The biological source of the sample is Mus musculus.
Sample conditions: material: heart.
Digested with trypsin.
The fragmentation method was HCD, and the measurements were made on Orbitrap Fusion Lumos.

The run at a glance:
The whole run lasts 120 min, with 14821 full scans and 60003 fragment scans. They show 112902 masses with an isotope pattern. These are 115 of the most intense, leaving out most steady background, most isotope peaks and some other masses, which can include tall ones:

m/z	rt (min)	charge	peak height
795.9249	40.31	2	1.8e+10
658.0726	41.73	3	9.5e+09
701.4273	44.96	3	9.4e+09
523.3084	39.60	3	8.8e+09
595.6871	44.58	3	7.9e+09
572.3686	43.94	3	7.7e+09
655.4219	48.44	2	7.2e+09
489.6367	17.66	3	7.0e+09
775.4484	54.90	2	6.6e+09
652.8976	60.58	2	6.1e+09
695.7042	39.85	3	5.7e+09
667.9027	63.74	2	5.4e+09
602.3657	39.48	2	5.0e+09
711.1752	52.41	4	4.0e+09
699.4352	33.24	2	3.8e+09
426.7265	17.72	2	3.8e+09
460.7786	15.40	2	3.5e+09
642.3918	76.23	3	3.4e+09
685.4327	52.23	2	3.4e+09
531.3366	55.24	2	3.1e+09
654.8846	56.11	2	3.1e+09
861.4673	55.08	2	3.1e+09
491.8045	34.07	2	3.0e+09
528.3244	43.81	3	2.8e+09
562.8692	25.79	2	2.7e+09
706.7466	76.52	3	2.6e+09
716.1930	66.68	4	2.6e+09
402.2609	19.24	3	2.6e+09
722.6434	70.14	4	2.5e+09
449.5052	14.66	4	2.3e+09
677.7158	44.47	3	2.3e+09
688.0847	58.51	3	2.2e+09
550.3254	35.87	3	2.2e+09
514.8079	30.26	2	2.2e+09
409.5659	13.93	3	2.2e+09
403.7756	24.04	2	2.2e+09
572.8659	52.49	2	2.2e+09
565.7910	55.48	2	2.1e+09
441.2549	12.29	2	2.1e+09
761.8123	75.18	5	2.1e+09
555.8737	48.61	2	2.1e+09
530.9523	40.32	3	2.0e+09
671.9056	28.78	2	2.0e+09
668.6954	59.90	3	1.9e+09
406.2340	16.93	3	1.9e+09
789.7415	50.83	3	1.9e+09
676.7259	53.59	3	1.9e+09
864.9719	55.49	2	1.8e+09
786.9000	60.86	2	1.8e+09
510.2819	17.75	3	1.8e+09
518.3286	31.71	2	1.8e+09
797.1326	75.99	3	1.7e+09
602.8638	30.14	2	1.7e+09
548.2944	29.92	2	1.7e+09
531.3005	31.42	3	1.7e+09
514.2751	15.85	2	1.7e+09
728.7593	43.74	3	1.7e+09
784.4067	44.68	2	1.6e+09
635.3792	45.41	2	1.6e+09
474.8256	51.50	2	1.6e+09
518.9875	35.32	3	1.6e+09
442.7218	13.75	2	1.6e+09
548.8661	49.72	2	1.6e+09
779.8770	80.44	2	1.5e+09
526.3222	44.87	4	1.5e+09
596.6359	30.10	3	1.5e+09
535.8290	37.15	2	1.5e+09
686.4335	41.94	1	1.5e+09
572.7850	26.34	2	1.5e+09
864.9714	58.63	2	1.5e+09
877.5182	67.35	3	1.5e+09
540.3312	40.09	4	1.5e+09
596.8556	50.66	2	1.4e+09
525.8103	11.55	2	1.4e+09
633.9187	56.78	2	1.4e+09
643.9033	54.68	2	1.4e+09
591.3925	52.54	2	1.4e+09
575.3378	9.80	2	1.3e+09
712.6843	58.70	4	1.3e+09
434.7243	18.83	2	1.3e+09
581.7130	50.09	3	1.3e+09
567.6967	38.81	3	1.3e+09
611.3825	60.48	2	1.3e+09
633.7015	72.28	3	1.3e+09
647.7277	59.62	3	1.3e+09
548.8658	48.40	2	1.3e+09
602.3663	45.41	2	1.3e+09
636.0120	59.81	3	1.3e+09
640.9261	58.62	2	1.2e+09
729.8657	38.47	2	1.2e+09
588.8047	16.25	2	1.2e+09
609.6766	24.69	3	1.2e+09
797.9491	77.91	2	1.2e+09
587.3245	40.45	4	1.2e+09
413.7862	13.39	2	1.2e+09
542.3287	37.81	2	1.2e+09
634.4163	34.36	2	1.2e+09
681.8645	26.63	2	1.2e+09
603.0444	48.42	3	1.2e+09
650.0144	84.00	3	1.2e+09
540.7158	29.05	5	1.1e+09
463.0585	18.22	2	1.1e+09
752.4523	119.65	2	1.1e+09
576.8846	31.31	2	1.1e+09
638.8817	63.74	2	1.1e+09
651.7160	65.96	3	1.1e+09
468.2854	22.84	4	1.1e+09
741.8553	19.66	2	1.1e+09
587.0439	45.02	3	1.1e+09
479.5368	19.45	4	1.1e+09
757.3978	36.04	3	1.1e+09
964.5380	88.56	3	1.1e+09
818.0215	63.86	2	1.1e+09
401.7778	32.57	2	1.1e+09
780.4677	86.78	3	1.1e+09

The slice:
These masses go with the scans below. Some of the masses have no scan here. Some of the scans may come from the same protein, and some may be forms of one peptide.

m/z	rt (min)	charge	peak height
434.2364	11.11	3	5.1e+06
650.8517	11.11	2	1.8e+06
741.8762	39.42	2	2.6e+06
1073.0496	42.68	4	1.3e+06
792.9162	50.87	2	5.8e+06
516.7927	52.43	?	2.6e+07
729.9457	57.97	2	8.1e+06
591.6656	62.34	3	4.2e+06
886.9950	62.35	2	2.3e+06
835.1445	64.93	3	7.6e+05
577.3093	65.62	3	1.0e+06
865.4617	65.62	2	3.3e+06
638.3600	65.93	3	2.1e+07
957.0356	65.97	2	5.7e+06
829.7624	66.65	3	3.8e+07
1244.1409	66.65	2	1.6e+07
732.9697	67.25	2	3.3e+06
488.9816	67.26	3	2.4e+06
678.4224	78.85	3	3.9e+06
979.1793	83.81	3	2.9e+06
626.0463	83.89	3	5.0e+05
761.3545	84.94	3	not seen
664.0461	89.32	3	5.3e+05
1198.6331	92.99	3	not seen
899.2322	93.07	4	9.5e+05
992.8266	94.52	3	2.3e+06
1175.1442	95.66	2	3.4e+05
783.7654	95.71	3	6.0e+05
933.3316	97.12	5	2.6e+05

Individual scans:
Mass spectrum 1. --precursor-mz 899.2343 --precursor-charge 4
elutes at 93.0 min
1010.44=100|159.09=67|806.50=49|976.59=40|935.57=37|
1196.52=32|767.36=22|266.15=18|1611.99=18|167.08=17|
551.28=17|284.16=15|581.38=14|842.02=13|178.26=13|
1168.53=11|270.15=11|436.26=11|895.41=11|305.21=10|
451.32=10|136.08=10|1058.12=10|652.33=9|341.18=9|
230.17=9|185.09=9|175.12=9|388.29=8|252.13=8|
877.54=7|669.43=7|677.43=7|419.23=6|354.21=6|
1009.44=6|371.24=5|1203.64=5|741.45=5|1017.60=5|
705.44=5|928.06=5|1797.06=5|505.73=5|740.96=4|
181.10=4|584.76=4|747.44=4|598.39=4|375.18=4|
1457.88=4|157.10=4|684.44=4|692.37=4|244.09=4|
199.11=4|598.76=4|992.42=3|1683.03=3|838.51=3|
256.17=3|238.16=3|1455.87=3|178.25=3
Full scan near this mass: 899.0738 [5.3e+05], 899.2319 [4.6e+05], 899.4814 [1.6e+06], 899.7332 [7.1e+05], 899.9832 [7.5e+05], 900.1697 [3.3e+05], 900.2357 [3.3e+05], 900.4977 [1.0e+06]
Fragment matches: 1010.44 b6+ | 159.09 imm(W) | 806.50 y12++ | 976.59 y16++ | 935.57 y9+ | 1196.52 b7+ | 767.36 b4+ | 266.15 int PSV-H2O | 1611.99 y12+ | 167.08 int PS-H2O | 551.28 b2+ | 284.16 int PSV | 581.38 y5+ | 842.02 y13++ | 1168.53 a7+ | 270.15 int PTA | 436.26 b1+ | 895.41 b5+ | 305.21 cleaved tag | 136.08 imm(Y) | 1058.12 y17++ | 652.33 b3+ | 341.18 int PTAA | 185.09 int PS | 175.12 y1+ | 252.13 int PTA-H2O | 877.54 y14++ | 677.43 int PFK[TMTpro] | 354.21 y3-NH3+ | 371.24 y3+ | 928.06 y15++ | 181.10 int PT-H2O | 157.10 int PS-CO | 684.44 y10++ | 244.09 int DQ | 199.11 int PT | 1683.03 y13+ | 838.51 y8+
Proposed sequence: [TMTpro]-MDTDQDWPSVYPTAAPFK[TMTpro]PSAVPLPVR [near certain]
From: Small ribosomal subunit protein mS35 (Mrps35, Q8BJZ4)

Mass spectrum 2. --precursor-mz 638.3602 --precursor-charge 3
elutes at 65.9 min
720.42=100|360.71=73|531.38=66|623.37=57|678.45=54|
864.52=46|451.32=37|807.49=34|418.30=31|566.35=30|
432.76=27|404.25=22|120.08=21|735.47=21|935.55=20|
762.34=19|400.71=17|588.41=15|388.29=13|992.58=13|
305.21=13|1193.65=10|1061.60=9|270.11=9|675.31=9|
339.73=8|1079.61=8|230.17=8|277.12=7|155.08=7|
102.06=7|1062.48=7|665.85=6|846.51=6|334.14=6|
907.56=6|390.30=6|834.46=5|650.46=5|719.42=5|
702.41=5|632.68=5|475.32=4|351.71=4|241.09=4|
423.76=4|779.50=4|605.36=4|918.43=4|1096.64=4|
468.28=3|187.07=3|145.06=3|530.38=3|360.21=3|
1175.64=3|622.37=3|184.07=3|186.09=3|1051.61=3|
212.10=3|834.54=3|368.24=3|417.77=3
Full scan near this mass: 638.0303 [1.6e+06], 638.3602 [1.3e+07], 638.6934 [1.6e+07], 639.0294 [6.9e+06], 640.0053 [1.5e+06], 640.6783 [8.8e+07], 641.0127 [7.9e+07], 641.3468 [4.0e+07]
Fragment matches: 720.42 y4+ | 360.71 y4++ | 531.38 b2+ | 623.37 y3+ | 678.45 b3+ | 864.52 b5+ | 451.32 y1+ | 807.49 b4+ | 418.30 b1+ | 566.35 y2+ | 120.08 imm(F) | 935.55 b6+ | 992.58 b7+ | 305.21 cleaved tag | 1193.65 b9+ | 1061.60 b8-H2O+ | 270.11 int PGD | 1079.61 b8+ | 277.12 int FE | 155.08 int PG | 102.06 imm(E) | 846.51 b5-H2O+ | 334.14 int FEG | 907.56 a6+ | 390.30 a1+ | 834.46 y5+ | 650.46 a3+ | 702.41 y4-H2O+ | 632.68 prec-NH3+++ | 351.71 y4-H2O++ | 779.50 a4+ | 605.36 y3-H2O+ | 187.07 int EG | 145.06 int GS | 1175.64 b9-H2O+ | 186.09 int GAG | 1051.61 a8+ | 212.10 int NP
Proposed sequence: [TMTpro]-LLFEGAGSNPGDK[TMTpro] [near certain]
From: V-type proton ATPase subunit d 1 (Atp6v0d1, P51863)

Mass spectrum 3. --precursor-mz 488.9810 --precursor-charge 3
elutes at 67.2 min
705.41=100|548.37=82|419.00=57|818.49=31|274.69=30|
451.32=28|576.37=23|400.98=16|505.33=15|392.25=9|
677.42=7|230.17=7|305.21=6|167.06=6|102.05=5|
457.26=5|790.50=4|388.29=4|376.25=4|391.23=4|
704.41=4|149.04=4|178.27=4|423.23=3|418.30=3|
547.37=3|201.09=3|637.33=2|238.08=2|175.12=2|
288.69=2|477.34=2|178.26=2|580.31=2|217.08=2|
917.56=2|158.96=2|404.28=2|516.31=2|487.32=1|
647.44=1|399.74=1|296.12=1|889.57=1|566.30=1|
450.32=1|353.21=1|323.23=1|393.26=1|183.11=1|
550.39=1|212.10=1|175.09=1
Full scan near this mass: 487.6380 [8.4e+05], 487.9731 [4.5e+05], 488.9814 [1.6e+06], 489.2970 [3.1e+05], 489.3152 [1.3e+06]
Fragment matches: 705.41 b4+ | 548.37 y2+ | 818.49 b5+ | 274.69 y2++ | 451.32 y1+ | 576.37 b3+ | 505.33 b2+ | 392.25 b1+ | 677.42 a4+ | 305.21 cleaved tag | 102.05 imm(E) | 790.50 a5+ | 201.09 int AE | 477.34 a2+ | 917.56 b6+ | 487.32 b2-H2O+ | 647.44 y3+ | 889.57 y5+
Proposed sequence: [TMTpro]-SIAELVPK[TMTpro] [near certain]
From: V-type proton ATPase subunit d 1 (Atp6v0d1, P51863)

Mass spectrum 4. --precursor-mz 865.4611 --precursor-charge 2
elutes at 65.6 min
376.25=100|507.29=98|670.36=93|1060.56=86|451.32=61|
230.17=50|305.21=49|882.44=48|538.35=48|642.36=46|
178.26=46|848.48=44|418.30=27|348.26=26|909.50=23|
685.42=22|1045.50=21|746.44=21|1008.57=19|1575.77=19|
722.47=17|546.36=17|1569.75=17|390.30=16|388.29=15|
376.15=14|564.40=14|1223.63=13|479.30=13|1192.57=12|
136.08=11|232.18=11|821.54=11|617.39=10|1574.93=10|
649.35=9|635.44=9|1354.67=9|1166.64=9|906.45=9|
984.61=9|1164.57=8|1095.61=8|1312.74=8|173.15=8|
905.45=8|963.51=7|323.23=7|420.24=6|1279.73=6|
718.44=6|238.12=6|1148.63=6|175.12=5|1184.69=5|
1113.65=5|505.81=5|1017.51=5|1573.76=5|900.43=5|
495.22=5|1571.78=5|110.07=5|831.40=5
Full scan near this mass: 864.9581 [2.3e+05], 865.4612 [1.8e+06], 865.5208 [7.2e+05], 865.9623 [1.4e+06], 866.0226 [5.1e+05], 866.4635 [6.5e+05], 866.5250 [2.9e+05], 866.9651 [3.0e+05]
Fragment matches: 376.25 b1+ | 507.29 b2+ | 670.36 b3+ | 1060.56 y6+ | 451.32 y1+ | 305.21 cleaved tag | 882.44 b5+ | 538.35 y2+ | 642.36 a3+ | 848.48 y4+ | 348.26 a1+ | 685.42 y3+ | 1045.50 b6+ | 376.15 int YPD | 1223.63 y7+ | 479.30 a2+ | 1192.57 b7+ | 136.08 imm(Y) | 1354.67 y8+ | 1164.57 a7+ | 963.51 y5+ | 1017.51 a6+
Proposed sequence: [TMTpro]-AMYPDYFSK[TMTpro] [near certain]
From: NADH dehydrogenase [ubiquinone] 1 beta subcomplex subunit 9 (Ndufb9, Q9CQJ8)
Probably co-isolated: [TMTpro]-IQAEYVSALK[TMTpro], charge 2, m/z 865.52; its peaks: 546.36 b2+ | 564.40 y2+ | 617.39 b3+ | 635.44 y3+ | 722.47 y4+ | 746.44 b4+ | 821.54 y5+ | 909.50 b5+ | 984.61 y6+ | 1008.57 b6+ | 1095.61 b7+ | 1113.65 y7+ | 1166.64 b8+ | 1184.69 y8+ | 1279.73 b9+ | 1312.74 y9+

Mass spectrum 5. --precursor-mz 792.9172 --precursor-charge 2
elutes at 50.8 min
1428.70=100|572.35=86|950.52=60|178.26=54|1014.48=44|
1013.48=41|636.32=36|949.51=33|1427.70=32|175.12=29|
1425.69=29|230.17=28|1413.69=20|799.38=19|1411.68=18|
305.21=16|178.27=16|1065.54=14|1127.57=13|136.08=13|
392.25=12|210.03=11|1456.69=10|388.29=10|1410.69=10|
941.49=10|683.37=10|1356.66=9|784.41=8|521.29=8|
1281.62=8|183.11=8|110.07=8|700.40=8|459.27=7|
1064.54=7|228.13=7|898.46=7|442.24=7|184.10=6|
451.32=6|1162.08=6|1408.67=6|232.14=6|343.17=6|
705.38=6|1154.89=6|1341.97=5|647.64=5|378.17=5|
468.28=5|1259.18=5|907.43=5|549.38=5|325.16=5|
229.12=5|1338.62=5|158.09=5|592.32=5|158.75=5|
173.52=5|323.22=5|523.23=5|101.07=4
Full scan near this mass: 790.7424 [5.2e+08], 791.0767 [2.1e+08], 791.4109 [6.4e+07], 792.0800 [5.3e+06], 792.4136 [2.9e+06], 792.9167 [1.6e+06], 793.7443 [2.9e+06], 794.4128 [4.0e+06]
Fragment matches: 572.35 y5+ | 1014.48 b6+ isotope | 1013.48 b6+ | 636.32 b3+ | 949.51 y8+ | 175.12 y1+ | 799.38 b4+ | 305.21 cleaved tag | 136.08 imm(Y) | 392.25 b1+ | 521.29 b2+ | 459.27 y4+ | 1064.54 y9+ | 442.24 y4-NH3+ | 232.14 y2+ | 343.17 y3-NH3+ | 378.17 int DYV | 158.09 y1-NH3+ | 101.07 imm(Q)
Proposed sequence: [TMTpro]-SEDYVDIVQGR [near certain]
From: Procollagen-lysine,2-oxoglutarate 5-dioxygenase 1 (Plod1, Q9R0E2)

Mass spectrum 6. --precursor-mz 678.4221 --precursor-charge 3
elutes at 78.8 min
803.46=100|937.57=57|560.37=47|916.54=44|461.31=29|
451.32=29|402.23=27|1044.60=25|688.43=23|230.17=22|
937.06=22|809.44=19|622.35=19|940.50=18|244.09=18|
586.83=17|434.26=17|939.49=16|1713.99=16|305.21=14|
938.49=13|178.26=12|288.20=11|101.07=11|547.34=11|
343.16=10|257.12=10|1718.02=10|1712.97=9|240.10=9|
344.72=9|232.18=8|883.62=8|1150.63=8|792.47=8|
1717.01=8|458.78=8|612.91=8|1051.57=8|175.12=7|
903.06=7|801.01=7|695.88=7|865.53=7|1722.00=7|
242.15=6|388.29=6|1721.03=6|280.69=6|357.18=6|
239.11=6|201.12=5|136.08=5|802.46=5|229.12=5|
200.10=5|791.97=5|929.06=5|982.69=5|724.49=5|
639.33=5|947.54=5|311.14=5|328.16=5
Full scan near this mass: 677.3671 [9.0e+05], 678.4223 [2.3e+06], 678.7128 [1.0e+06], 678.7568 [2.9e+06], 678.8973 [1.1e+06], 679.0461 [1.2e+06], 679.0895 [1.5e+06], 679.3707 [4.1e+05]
Fragment matches: 451.32 y1+ | 809.44 b4+ | 940.50 b5+ 2nd isotope | 434.26 b1+ | 939.49 b5+ isotope | 305.21 cleaved tag | 938.49 b5+ | 547.34 b2+ | 883.62 y2+ | 1150.63 b7+ | 792.47 b8++ isotope | 612.91 y5++ | 1051.57 b6+ | 791.97 b8++ | 982.69 y3+
Proposed sequence: [TMTpro]-ELFDELVK[TMTpro]K[TMTpro] [very likely]
From: Adenosine kinase (Adk, P55264)

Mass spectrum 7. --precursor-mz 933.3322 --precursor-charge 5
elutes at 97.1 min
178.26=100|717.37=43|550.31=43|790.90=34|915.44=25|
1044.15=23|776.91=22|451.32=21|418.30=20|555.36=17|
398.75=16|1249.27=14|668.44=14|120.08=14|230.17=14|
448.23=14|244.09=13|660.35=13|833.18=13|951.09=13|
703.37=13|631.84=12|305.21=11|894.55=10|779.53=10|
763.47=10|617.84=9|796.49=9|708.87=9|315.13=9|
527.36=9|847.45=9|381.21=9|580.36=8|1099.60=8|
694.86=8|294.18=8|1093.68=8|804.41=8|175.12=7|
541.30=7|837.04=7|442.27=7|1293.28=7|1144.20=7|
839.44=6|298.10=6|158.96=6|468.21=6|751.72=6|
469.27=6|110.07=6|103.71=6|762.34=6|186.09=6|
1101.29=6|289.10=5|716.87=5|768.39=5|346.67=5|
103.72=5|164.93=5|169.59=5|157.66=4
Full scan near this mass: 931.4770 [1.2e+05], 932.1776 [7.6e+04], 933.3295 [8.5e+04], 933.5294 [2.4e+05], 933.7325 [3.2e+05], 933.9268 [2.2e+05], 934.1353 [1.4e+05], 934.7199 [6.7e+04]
Fragment matches: 717.37 b10++ | 550.31 b7++ | 790.90 b11++ | 1044.15 y10++ | 451.32 y1+ | 418.30 b1+ | 555.36 b2+ | 398.75 b4++ | 1249.27 y14++ | 668.44 b3+ | 120.08 imm(F) | 244.09 int NE | 660.35 b9++ | 833.18 y14+++ | 951.09 y8++ | 631.84 b8++ | 305.21 cleaved tag | 894.55 y7++ | 779.53 y5++ | 796.49 b4+ | 315.13 int ANE | 527.36 a2+ | 847.45 b12++ | 580.36 y2+ | 1099.60 b7+ | 1093.68 y11++ | 541.30 b7-H2O++ | 837.04 y6++ | 442.27 b5++ | 1144.20 y12++ | 110.07 imm(H) | 186.09 int AN
Proposed sequence: [TMTpro]-LHLQSTDYGNFLANEASPLTVSVIDDK[TMTpro]LK[TMTpro]EK[TMTpro] [near certain]
From: V-type proton ATPase subunit d 1 (Atp6v0d1, P51863)

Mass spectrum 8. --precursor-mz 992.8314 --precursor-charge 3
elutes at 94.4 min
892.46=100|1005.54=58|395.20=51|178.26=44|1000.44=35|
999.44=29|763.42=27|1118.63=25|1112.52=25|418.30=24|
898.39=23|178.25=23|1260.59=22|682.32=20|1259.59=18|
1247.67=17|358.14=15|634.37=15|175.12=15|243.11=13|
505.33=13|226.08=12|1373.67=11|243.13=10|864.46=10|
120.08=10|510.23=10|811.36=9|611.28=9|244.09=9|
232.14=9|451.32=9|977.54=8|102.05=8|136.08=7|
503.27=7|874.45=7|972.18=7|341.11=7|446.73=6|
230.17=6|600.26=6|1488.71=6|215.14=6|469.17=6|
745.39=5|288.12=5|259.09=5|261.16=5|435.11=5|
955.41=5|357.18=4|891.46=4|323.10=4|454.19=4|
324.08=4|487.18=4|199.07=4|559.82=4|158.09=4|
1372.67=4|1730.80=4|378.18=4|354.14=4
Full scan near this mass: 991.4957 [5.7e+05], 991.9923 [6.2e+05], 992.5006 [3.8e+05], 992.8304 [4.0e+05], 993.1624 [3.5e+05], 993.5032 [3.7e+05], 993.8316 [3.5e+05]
Fragment matches: 892.46 b5+ | 1005.54 b6+ | 395.20 y3+ | 1000.44 y9+ isotope | 999.44 y9+ | 763.42 b4+ | 1118.63 b7+ | 1112.52 y10+ | 418.30 b1+ | 898.39 y8+ | 1260.59 y11+ isotope | 682.32 y6+ | 1259.59 y11+ | 1247.67 b8+ | 358.14 int NQD | 634.37 b3+ | 175.12 y1+ | 243.11 int NQ | 505.33 b2+ | 226.08 int EN-H2O | 243.13 int EI | 864.46 a5+ | 120.08 imm(F) | 510.23 y4+ | 811.36 y7+ | 611.28 y5+ | 244.09 int EN | 232.14 y2+ | 977.54 a6+ | 102.05 imm(E) | 136.08 imm(Y) | 874.45 b5-H2O+ | 215.14 int LT | 288.12 int SEA | 259.09 int EE | 261.16 int LF | 357.18 int LEN | 487.18 int ENQD | 158.09 y1-NH3+ | 1372.67 y12+ | 378.18 y3-NH3+
Proposed sequence: [TMTpro]-LSEEEILENQDLFLTSEATDYGR [near certain]
From: Reticulocalbin-2 (Rcn2, Q8BP92)

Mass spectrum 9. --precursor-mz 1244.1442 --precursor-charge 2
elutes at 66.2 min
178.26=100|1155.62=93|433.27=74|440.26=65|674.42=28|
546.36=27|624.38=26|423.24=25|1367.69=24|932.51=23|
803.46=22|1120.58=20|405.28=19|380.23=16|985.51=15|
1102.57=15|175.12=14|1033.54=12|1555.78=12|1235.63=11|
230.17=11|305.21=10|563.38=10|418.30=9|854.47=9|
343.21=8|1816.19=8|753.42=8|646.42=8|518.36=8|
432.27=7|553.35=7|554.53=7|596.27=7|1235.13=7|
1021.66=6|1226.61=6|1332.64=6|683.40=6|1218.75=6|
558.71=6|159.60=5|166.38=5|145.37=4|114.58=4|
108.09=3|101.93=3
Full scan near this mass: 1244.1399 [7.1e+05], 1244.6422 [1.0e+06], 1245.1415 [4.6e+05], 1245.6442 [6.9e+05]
Fragment matches: 1155.62 y11+ | 433.27 b1+ | 440.26 y4+ | 674.42 b3+ | 546.36 b2+ | 624.38 y6+ | 423.24 y4-NH3+ | 1367.69 y13+ | 932.51 b5+ | 803.46 b4+ | 1120.58 b7+ | 405.28 a1+ | 985.51 y9+ | 1102.57 b7-H2O+ | 175.12 y1+ | 1033.54 b6+ | 1555.78 y15+ | 1235.63 prec-NH3++ | 305.21 cleaved tag | 854.47 y8+ | 343.21 y3+ | 753.42 y7+ | 646.42 a3+ | 518.36 a2+ | 553.35 y5+ | 1235.13 prec-H2O++
Proposed sequence: [TMTpro]-QLQEETSPDGIMTEALPPAR [near certain]
From: NADH dehydrogenase [ubiquinone] 1 beta subcomplex subunit 9 (Ndufb9, Q9CQJ8)

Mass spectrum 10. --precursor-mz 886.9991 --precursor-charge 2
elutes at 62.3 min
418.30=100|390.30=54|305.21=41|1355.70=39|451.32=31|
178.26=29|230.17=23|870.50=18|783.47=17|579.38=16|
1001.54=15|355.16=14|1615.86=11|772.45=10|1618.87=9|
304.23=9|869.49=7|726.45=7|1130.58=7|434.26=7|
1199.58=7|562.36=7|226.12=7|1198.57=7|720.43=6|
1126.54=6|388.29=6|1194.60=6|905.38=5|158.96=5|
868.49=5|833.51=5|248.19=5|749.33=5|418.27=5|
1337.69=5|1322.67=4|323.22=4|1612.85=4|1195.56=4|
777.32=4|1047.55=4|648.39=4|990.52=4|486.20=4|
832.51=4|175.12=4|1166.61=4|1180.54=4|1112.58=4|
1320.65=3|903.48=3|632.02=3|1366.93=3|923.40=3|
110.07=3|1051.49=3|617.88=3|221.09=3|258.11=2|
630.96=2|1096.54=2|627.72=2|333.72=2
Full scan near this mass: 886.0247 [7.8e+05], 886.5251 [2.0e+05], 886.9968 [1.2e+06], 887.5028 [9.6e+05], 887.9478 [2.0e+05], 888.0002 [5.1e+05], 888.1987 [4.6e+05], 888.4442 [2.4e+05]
Fragment matches: 418.30 b1+ | 390.30 a1+ | 305.21 cleaved tag | 1355.70 y9+ | 451.32 y1+ | 870.50 y5+ | 783.47 y4+ | 579.38 y2+ | 1001.54 y6+ | 355.16 int PQE | 772.45 b4+ | 726.45 y3+ | 1130.58 y7+ | 562.36 y2-NH3+ | 226.12 int PQ | 1337.69 y9-H2O+ | 1322.67 b9+ | 1047.55 b7+ | 990.52 b6+ | 486.20 int PQEM | 1112.58 y7-H2O+ | 258.11 int QE
Proposed sequence: [TMTpro]-LPQEMSGFQK[TMTpro] [near certain]
From: Complement component receptor 1-like protein (Cr1l, Q64735)

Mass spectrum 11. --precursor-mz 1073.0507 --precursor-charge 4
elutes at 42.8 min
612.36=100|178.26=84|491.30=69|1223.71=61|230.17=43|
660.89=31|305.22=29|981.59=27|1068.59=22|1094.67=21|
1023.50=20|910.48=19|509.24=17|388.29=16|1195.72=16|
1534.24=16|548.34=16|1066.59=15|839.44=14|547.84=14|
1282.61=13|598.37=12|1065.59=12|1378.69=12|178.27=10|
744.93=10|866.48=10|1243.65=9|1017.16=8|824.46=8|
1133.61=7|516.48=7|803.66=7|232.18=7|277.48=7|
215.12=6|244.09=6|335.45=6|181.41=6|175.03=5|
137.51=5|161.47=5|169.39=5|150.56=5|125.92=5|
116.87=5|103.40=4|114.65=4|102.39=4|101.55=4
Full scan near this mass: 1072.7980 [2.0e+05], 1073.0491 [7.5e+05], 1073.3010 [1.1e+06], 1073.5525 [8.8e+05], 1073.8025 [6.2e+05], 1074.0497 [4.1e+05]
Fragment matches: none
Proposed sequence: unidentified

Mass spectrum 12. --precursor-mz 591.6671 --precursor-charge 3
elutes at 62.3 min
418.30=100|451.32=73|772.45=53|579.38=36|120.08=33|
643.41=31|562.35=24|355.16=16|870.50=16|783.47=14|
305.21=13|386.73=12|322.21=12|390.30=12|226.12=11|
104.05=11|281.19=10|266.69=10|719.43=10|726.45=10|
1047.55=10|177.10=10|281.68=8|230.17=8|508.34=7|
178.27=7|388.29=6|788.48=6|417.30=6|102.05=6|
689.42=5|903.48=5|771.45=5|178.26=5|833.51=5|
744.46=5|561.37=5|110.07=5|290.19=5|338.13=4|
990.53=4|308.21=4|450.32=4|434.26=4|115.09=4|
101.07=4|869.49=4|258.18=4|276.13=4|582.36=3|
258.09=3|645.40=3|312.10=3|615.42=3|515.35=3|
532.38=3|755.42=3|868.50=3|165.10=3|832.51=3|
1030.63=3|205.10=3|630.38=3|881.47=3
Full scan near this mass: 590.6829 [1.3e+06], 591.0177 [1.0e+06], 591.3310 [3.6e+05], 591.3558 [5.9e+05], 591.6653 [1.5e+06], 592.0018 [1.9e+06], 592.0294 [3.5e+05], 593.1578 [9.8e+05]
Same neutral mass as scan 10, in a different charge state and at about the same time. The peaks in common include scan 10's b4+, b6+, b7+, y1+, y2+, y3+, y4+ and y5+.
Fragment matches: 418.30 b1+ | 451.32 y1+ | 772.45 b4+ | 579.38 y2+ | 120.08 imm(F) | 643.41 b3+ | 562.35 y2-NH3+ | 355.16 int PQE | 870.50 y5+ | 783.47 y4+ | 305.21 cleaved tag | 390.30 a1+ | 226.12 int PQ | 104.05 imm(M) | 726.45 y3+ | 1047.55 b7+ | 177.10 int GF-CO | 281.68 y2-NH3++ | 102.05 imm(E) | 903.48 b5+ | 744.46 a4+ | 561.37 y2-H2O+ | 290.19 y2++ | 990.53 b6+ | 101.07 imm(Q) | 276.13 int FQ | 615.42 a3+ | 515.35 b2+ | 755.42 b4-NH3+ | 205.10 int GF
Proposed sequence: [TMTpro]-LPQEMSGFQK[TMTpro] [near certain]
From: Complement component receptor 1-like protein (Cr1l, Q64735)

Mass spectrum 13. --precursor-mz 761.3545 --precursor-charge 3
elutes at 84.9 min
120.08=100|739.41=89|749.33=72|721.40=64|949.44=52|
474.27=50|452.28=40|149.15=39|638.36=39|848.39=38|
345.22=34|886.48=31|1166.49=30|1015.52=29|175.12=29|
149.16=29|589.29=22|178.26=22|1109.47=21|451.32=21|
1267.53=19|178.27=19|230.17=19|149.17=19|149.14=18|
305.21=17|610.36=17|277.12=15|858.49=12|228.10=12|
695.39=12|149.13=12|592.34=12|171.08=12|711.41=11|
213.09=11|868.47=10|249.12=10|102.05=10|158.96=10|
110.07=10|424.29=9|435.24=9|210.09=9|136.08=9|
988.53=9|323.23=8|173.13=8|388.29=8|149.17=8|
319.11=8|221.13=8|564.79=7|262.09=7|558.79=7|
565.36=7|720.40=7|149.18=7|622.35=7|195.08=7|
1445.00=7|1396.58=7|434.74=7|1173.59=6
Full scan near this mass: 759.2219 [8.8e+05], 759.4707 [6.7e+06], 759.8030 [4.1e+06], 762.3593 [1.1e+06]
Fragment matches: 120.08 imm(F) | 739.41 b3+ | 749.33 y6+ | 721.40 b3-H2O+ | 949.44 y8+ | 474.27 y4+ | 452.28 b1+ | 638.36 b2+ | 848.39 y7+ | 345.22 y3+ | 886.48 b4+ | 1166.49 y10+ | 1015.52 b5+ | 175.12 y1+ | 589.29 y5+ | 1109.47 y9+ | 1267.53 y11+ | 305.21 cleaved tag | 610.36 a2+ | 277.12 int FE | 858.49 a4+ | 711.41 a3+ | 868.47 b4-H2O+ | 249.12 int TF | 102.05 imm(E) | 424.29 a1+ | 319.11 int TGC[Carbamidomethyl] | 221.13 int TF-CO | 262.09 int C[Carbamidomethyl]T | 1396.58 y12+ | 1173.59 b7+
Proposed sequence: [TMTpro]-FWTFETGC[Carbamidomethyl]TVC[Carbamidomethyl]DEGLR [near certain]
From: Procollagen-lysine,2-oxoglutarate 5-dioxygenase 1 (Plod1, Q9R0E2)

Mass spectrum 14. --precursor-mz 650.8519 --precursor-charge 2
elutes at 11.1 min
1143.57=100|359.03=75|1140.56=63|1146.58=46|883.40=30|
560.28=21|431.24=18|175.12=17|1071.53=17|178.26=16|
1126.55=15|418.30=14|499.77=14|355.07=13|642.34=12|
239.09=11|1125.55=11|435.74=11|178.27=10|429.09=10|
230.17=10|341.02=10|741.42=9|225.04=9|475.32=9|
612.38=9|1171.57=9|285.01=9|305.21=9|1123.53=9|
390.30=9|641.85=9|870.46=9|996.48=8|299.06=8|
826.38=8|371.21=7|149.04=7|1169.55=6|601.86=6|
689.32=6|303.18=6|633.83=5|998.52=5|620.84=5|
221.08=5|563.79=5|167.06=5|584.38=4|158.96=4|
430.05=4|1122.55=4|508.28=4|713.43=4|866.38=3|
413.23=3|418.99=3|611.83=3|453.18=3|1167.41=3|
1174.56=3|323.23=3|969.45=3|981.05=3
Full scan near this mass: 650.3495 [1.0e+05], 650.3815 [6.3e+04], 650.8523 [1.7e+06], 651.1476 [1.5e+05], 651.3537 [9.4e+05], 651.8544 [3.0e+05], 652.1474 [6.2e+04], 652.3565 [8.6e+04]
Fragment matches: 883.40 y7+ | 560.28 y4+ | 431.24 y3+ | 175.12 y1+ | 418.30 b1+ | 499.77 b6++ | 642.34 prec-NH3++ | 435.74 b5++ | 741.42 b4+ | 475.32 b2+ | 612.38 b3+ | 305.21 cleaved tag | 390.30 a1+ | 641.85 prec-H2O++ | 870.46 b5+ | 826.38 y6+ | 371.21 b4++ | 689.32 y5+ | 303.18 y2+ | 998.52 b6+ | 563.79 b7++ | 584.38 a3+ | 713.43 a4+ | 866.38 y7-NH3+ | 413.23 y3-H2O+ | 453.18 int GHEE
Proposed sequence: [TMTpro]-LGHEEQQR [near certain]
From: Reticulocalbin-2 (Rcn2, Q8BP92)

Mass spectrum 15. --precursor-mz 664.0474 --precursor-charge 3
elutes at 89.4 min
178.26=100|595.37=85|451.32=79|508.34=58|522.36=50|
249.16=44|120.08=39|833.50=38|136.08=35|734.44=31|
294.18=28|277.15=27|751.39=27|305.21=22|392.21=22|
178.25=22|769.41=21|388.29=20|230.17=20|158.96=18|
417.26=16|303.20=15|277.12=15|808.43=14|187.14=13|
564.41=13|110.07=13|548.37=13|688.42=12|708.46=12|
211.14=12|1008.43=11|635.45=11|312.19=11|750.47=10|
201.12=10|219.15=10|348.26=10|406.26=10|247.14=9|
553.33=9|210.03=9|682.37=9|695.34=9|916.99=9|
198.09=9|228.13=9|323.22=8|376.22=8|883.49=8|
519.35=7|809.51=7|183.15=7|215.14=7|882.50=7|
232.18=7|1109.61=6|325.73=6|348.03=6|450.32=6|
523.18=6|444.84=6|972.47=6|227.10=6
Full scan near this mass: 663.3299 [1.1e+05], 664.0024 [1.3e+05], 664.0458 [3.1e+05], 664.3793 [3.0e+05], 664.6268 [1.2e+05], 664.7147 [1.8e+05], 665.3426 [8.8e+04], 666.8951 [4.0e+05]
Fragment matches: 451.32 y1+ | 522.36 y2+ | 120.08 imm(F) | 833.50 b5+ | 734.44 b4+ | 305.21 cleaved tag | 635.45 y3+ | 750.47 y4+ | 406.26 b1+ | 519.35 b2+ | 1109.61 b7+ | 523.18 int FEMD
Proposed sequence: [TMTpro]-TISQVFEMDIAK[TMTpro] [near certain]
From: TBC1 domain family member 1 (Tbc1d1, Q60949)

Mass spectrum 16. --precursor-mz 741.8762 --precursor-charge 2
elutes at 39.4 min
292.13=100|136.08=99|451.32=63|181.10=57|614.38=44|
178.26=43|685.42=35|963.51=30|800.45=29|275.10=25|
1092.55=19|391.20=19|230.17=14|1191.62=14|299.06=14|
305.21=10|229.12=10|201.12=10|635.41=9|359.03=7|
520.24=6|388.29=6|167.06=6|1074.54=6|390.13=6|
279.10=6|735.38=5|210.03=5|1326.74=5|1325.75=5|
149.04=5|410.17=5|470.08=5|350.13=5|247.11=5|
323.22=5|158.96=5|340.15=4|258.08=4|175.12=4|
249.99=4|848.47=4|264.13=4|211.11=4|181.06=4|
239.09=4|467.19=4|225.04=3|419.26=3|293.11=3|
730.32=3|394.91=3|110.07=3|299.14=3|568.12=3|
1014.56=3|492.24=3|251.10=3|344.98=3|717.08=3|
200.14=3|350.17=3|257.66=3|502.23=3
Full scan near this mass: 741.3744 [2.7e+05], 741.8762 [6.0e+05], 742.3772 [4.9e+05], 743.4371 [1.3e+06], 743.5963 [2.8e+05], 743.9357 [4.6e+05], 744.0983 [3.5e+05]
Fragment matches: 292.13 b2+ | 136.08 imm(Y) | 451.32 y1+ | 614.38 y2+ | 685.42 y3+ | 963.51 y5+ | 800.45 y4+ | 275.10 b2-NH3+ | 1092.55 y6+ | 391.20 b3+ | 1191.62 y7+ | 305.21 cleaved tag | 229.12 int VE | 201.12 int VE-CO | 520.24 b4+ | 1074.54 y6-H2O+ | 279.10 int YD | 350.13 int YDA | 264.13 a2+ | 211.11 int VE-H2O | 293.11 int EY | 492.24 a4+ | 251.10 int YD-CO | 502.23 b4-H2O+
Proposed sequence: YQVEYDAYK[TMTpro] [near certain]
From: Transmembrane protein 11, mitochondrial (Tmem11, Q8BK08)

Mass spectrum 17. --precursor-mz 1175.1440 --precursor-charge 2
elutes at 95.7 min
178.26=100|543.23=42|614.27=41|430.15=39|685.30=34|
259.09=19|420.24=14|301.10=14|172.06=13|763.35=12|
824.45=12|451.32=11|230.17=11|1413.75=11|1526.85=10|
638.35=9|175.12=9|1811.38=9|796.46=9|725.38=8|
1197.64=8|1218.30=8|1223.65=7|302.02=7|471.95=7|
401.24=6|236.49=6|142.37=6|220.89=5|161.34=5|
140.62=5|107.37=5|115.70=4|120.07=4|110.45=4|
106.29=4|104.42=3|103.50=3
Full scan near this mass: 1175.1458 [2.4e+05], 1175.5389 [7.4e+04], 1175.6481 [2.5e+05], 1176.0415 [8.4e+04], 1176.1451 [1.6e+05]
Fragment matches: 420.24 b1+ | 824.45 b5+ | 638.35 b3+ | 175.12 y1+ | 796.46 y7-H2O+ | 725.38 b4+ | 1197.64 y11+ | 1223.65 b9+
Proposed sequence: [TMTpro]-DFASVLTNASPQAVNLLER [very likely]
From: Mitogen-activated protein kinase 12 (Mapk12, O08911)

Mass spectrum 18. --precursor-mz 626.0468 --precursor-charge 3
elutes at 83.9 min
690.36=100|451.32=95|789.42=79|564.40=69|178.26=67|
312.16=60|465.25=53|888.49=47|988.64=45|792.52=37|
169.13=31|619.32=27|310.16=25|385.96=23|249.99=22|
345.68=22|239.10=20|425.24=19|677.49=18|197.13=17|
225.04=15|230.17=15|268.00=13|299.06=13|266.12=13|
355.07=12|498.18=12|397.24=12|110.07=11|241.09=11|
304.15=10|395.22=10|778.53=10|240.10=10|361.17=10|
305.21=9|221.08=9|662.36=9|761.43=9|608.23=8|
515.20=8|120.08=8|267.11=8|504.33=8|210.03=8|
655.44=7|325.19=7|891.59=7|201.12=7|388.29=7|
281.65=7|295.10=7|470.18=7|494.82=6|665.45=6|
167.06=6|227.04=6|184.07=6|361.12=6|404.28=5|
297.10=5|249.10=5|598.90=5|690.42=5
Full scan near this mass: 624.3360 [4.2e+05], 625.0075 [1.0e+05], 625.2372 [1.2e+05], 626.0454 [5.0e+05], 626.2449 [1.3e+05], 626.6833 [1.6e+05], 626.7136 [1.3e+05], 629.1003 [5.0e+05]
Fragment matches: 690.36 b4+ | 451.32 y1+ | 789.42 b5+ | 564.40 y2+ | 312.16 int PVD | 465.25 b1+ | 888.49 b6+ | 988.64 y6+ | 792.52 y4+ | 169.13 int VP-CO | 619.32 b3+ | 425.24 int PVDL | 677.49 y3+ | 197.13 int VP | 305.21 cleaved tag | 662.36 a4+ | 761.43 a5+ | 325.19 int PGAV | 891.59 y5+ | 494.82 y6++
Proposed sequence: [TMTpro]-C[Carbamidomethyl]PGAVVPVDLLK[TMTpro] [near certain]
From: Constitutive coactivator of PPAR-gamma-like protein 2 (Fam120c, Q8C3F2)

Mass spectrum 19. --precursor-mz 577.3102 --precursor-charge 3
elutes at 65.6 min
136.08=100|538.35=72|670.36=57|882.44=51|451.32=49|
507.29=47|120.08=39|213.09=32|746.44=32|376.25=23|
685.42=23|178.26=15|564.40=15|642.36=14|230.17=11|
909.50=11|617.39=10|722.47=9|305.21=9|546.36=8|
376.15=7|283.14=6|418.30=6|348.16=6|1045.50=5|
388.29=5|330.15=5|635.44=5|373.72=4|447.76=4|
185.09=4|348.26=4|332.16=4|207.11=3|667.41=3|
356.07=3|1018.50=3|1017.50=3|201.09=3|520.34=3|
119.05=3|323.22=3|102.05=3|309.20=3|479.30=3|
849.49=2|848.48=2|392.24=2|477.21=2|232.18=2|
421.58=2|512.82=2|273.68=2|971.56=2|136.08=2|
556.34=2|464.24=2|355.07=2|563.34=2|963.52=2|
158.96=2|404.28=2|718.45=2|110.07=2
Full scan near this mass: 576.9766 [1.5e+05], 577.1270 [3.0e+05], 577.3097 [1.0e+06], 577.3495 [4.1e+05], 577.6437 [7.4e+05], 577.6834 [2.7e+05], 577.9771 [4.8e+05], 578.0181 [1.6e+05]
The same neutral mass as scan 4, at another charge and at about the same time. Shared peaks include that scan's b3+, b5+, b6+, y1+, y2+, y3+, y4+ and y5+.
Fragment matches: 136.08 imm(Y) | 538.35 y2+ | 670.36 b3+ | 882.44 b5+ | 451.32 y1+ | 507.29 b2+ | 120.08 imm(F) | 213.09 int PD | 376.25 b1+ | 685.42 y3+ | 642.36 a3+ | 305.21 cleaved tag | 376.15 int YPD | 1045.50 b6+ | 185.09 int PD-CO | 348.26 a1+ | 667.41 y3-H2O+ | 1018.50 a6+ isotope | 1017.50 a6+ | 520.34 y2-H2O+ | 479.30 a2+ | 849.49 y4+ isotope | 848.48 y4+ | 963.52 y5+
Proposed sequence: [TMTpro]-AMYPDYFSK[TMTpro] [near certain]
From: NADH dehydrogenase [ubiquinone] 1 beta subcomplex subunit 9 (Ndufb9, Q9CQJ8)
Probably co-isolated: [TMTpro]-IQAEYVSALK[TMTpro], charge 3, m/z 577.35; its peaks: 546.36 b2+ | 564.40 y2+ | 617.39 b3+ | 635.44 y3+ | 722.47 y4+ | 746.44 b4+ | 909.50 b5+

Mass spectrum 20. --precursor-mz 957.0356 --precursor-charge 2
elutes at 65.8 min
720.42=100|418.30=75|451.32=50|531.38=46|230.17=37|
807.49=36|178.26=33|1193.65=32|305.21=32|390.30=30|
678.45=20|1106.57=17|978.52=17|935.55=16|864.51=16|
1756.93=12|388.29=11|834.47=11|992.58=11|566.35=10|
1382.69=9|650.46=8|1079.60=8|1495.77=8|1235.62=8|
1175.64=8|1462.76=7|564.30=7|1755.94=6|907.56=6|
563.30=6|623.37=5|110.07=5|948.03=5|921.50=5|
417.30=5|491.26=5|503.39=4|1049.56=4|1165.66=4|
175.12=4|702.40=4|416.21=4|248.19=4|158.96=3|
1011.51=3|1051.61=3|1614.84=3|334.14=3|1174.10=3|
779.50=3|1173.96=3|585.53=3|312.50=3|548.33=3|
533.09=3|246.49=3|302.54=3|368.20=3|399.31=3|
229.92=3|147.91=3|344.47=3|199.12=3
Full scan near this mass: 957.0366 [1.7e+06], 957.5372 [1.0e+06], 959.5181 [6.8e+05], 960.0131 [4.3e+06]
The same neutral mass as scan 2, at another charge and at about the same time. Shared peaks include scan 2's b7+, b8+, b9+, y1+, y2+, y3+, y4+ and y5+.
Fragment matches: 720.42 y4+ | 418.30 b1+ | 451.32 y1+ | 531.38 b2+ | 807.49 b4+ | 1193.65 b9+ | 305.21 cleaved tag | 390.30 a1+ | 678.45 b3+ | 1106.57 y9+ | 978.52 y7+ | 935.55 b6+ | 864.51 b5+ | 834.47 y5+ | 992.58 b7+ | 566.35 y2+ | 1382.69 y11+ | 650.46 a3+ | 1079.60 b8+ | 1495.77 y12+ | 1235.62 y10+ | 1175.64 b9-H2O+ | 1462.76 b12+ | 907.56 a6+ | 623.37 y3+ | 948.03 prec-H2O++ | 921.50 y6+ | 503.39 a2+ | 1049.56 y8+ | 1165.66 a9+ | 702.40 y4-H2O+ | 1051.61 a8+ | 334.14 int FEG | 779.50 a4+ | 548.33 y2-H2O+
Proposed sequence: [TMTpro]-LLFEGAGSNPGDK[TMTpro] [near certain]
From: V-type proton ATPase subunit d 1 (Atp6v0d1, P51863)

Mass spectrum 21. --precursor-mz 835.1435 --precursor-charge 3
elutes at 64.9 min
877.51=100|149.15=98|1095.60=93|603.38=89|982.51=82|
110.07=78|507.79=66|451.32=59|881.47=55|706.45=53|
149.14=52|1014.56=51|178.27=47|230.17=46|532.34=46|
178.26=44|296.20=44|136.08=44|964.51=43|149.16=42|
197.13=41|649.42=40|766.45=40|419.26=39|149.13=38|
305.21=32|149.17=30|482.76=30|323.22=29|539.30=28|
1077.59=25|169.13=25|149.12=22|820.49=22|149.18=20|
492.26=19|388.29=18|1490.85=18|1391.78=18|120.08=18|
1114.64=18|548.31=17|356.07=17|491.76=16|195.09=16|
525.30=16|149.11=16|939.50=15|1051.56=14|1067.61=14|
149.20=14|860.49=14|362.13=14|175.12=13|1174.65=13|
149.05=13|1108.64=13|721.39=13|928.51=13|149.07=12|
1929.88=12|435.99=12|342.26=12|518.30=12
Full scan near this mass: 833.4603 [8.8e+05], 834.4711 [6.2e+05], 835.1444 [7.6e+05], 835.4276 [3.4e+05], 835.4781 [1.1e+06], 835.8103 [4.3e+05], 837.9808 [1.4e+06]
Fragment matches: 877.51 y6+ | 1095.60 b7+ | 603.38 b3+ | 982.51 b6+ | 110.07 imm(H) | 507.79 y7++ | 451.32 y1+ | 881.47 b5+ | 706.45 y4+ | 1014.56 y7+ | 532.34 b2+ | 296.20 int PVV | 136.08 imm(Y) | 964.51 b6-H2O+ | 197.13 int PV | 649.42 y3+ | 766.45 b4+ | 419.26 b1+ | 305.21 cleaved tag | 1077.59 b7-H2O+ | 169.13 int PV-CO | 820.49 y5+ | 1391.78 y11-NH3+ | 195.09 int HG | 1067.61 a7+ | 860.49 y6-NH3+ | 1174.65 b8-H2O+
Proposed sequence: [TMTpro]-NLAYDTLPVVVHGNGPTK[TMTpro] [near certain]
From: Procollagen-lysine,2-oxoglutarate 5-dioxygenase 1 (Plod1, Q9R0E2)

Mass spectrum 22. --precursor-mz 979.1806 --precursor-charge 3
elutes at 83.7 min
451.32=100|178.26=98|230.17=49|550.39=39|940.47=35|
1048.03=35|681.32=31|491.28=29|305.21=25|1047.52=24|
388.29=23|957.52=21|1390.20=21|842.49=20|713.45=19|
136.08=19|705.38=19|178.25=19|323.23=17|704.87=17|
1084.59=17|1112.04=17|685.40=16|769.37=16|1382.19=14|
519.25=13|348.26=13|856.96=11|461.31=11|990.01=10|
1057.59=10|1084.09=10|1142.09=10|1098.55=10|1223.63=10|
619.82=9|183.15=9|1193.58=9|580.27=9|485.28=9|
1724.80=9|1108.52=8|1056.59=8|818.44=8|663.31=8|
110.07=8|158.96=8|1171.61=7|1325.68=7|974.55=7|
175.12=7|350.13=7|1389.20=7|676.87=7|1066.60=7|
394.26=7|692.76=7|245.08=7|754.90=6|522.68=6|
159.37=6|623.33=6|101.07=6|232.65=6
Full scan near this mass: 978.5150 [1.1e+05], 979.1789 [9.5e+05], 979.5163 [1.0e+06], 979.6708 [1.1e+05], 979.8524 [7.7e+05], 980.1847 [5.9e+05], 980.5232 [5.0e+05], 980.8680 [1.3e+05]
Fragment matches: 451.32 y1+ | 550.39 y2+ | 940.47 b14++ | 1048.03 b16++ isotope | 491.28 b2+ | 305.21 cleaved tag | 1047.52 b16++ | 957.52 y5+ | 842.49 y4+ | 713.45 y3+ | 136.08 imm(Y) | 705.38 b10++ isotope | 704.87 b10++ | 1084.59 y16++ isotope | 1112.04 b17++ | 769.37 b4+ | 519.25 b6-NH3++ | 348.26 a1+ | 990.01 b15++ | 1057.59 y6+ isotope | 1084.09 y16++ | 619.82 b8++ | 1193.58 b18++ | 1108.52 b7-NH3+ | 1056.59 y6+ | 818.44 b12++ | 1171.61 y7+ | 245.08 int ED | 101.07 imm(Q)
Proposed sequence: [TMTpro]-ADYDREALLGVQEDVDEYVK[TMTpro] [near certain]
From: Reticulocalbin-2 (Rcn2, Q8BP92)

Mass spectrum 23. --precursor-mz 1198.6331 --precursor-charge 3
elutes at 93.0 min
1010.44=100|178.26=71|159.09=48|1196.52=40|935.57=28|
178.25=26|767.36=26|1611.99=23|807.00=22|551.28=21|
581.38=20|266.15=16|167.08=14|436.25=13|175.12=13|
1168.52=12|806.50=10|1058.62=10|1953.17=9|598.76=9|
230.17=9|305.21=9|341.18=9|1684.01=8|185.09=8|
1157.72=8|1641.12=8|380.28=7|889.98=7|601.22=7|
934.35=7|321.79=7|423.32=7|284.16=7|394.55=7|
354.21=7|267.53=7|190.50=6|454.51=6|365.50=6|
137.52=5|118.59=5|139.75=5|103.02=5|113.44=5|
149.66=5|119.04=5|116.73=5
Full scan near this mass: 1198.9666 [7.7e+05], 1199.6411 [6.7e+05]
The same neutral mass as scan 1, in a different charge state and at about the same time. Recurring here: that scan's b4+, b6+, b7+, y1+, y5+, y9+, y12+ and y12++.
Fragment matches: 1010.44 b6+ | 159.09 imm(W) | 1196.52 b7+ | 935.57 y9+ | 767.36 b4+ | 1611.99 y12+ | 551.28 b2+ | 581.38 y5+ | 266.15 int PSV-H2O | 167.08 int PS-H2O | 436.25 b1+ | 175.12 y1+ | 1168.52 a7+ | 806.50 y12++ | 305.21 cleaved tag | 341.18 int PTAA | 185.09 int PS | 284.16 int PSV | 354.21 y3-NH3+
Proposed sequence: [TMTpro]-MDTDQDWPSVYPTAAPFK[TMTpro]PSAVPLPVR [very likely]
From: Small ribosomal subunit protein mS35 (Mrps35, Q8BJZ4)

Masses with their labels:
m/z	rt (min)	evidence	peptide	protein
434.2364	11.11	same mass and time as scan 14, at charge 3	[TMTpro]-LGHEEQQR	Rcn2
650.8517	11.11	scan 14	[TMTpro]-LGHEEQQR	Rcn2
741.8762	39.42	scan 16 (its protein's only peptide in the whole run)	YQVEYDAYK[TMTpro]	Tmem11 (rests on one peptide)
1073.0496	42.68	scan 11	no label	-
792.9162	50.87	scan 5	[TMTpro]-SEDYVDIVQGR	Plod1
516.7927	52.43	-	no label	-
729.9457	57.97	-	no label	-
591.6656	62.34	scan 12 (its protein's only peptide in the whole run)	[TMTpro]-LPQEMSGFQK[TMTpro]	Cr1l (rests on one peptide)
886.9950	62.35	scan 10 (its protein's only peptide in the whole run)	[TMTpro]-LPQEMSGFQK[TMTpro]	Cr1l (rests on one peptide)
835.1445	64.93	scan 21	[TMTpro]-NLAYDTLPVVVHGNGPTK[TMTpro]	Plod1
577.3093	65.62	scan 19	[TMTpro]-AMYPDYFSK[TMTpro]	Ndufb9
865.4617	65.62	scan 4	[TMTpro]-AMYPDYFSK[TMTpro]	Ndufb9
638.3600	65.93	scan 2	[TMTpro]-LLFEGAGSNPGDK[TMTpro]	Atp6v0d1
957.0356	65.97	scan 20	[TMTpro]-LLFEGAGSNPGDK[TMTpro]	Atp6v0d1
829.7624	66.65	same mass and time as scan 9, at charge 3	[TMTpro]-QLQEETSPDGIMTEALPPAR	Ndufb9
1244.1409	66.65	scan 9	[TMTpro]-QLQEETSPDGIMTEALPPAR	Ndufb9
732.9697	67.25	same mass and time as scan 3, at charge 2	[TMTpro]-SIAELVPK[TMTpro]	Atp6v0d1
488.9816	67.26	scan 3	[TMTpro]-SIAELVPK[TMTpro]	Atp6v0d1
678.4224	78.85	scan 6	[TMTpro]-ELFDELVK[TMTpro]K[TMTpro]	Adk
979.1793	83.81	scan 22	[TMTpro]-ADYDREALLGVQEDVDEYVK[TMTpro]	Rcn2
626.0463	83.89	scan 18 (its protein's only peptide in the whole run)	[TMTpro]-C[Carbamidomethyl]PGAVVPVDLLK[TMTpro]	Fam120c (rests on one peptide)
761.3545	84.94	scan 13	[TMTpro]-FWTFETGC[Carbamidomethyl]TVC[Carbamidomethyl]DEGLR	Plod1
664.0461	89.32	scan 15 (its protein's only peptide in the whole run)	[TMTpro]-TISQVFEMDIAK[TMTpro]	Tbc1d1 (rests on one peptide)
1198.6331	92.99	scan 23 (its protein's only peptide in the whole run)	[TMTpro]-MDTDQDWPSVYPTAAPFK[TMTpro]PSAVPLPVR	Mrps35 (rests on one peptide)
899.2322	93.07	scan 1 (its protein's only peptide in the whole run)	[TMTpro]-MDTDQDWPSVYPTAAPFK[TMTpro]PSAVPLPVR	Mrps35 (rests on one peptide)
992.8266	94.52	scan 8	[TMTpro]-LSEEEILENQDLFLTSEATDYGR	Rcn2
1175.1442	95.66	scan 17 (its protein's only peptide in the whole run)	[TMTpro]-DFASVLTNASPQAVNLLER	Mapk12 (rests on one peptide)
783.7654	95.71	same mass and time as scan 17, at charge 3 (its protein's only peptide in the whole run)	[TMTpro]-DFASVLTNASPQAVNLLER	Mapk12 (rests on one peptide)
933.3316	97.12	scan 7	[TMTpro]-LHLQSTDYGNFLANEASPLTVSVIDDK[TMTpro]LK[TMTpro]EK[TMTpro]	Atp6v0d1

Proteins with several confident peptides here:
- Scans 2, 3, 7 and 20: 3 peptides of V-type proton ATPase subunit d 1 (Atp6v0d1, P51863). These scans cover residues 47-77, 121-128 and 276-288 of its 351 residues.
- Scans 4, 9 and 19: 2 peptides of NADH dehydrogenase [ubiquinone] 1 beta subcomplex subunit 9 (Ndufb9, Q9CQJ8). These scans cover residues 113-121 and 139-158 of its 179 residues.
- Scans 5, 13 and 21: 3 peptides of Procollagen-lysine,2-oxoglutarate 5-dioxygenase 1 (Plod1, Q9R0E2). These scans cover residues 231-248, 261-276 and 432-442 of its 728 residues.
- Scans 8, 14 and 22: 3 peptides of Reticulocalbin-2 (Rcn2, Q8BP92). These scans cover residues 40-67 and 286-308 of its 320 residues.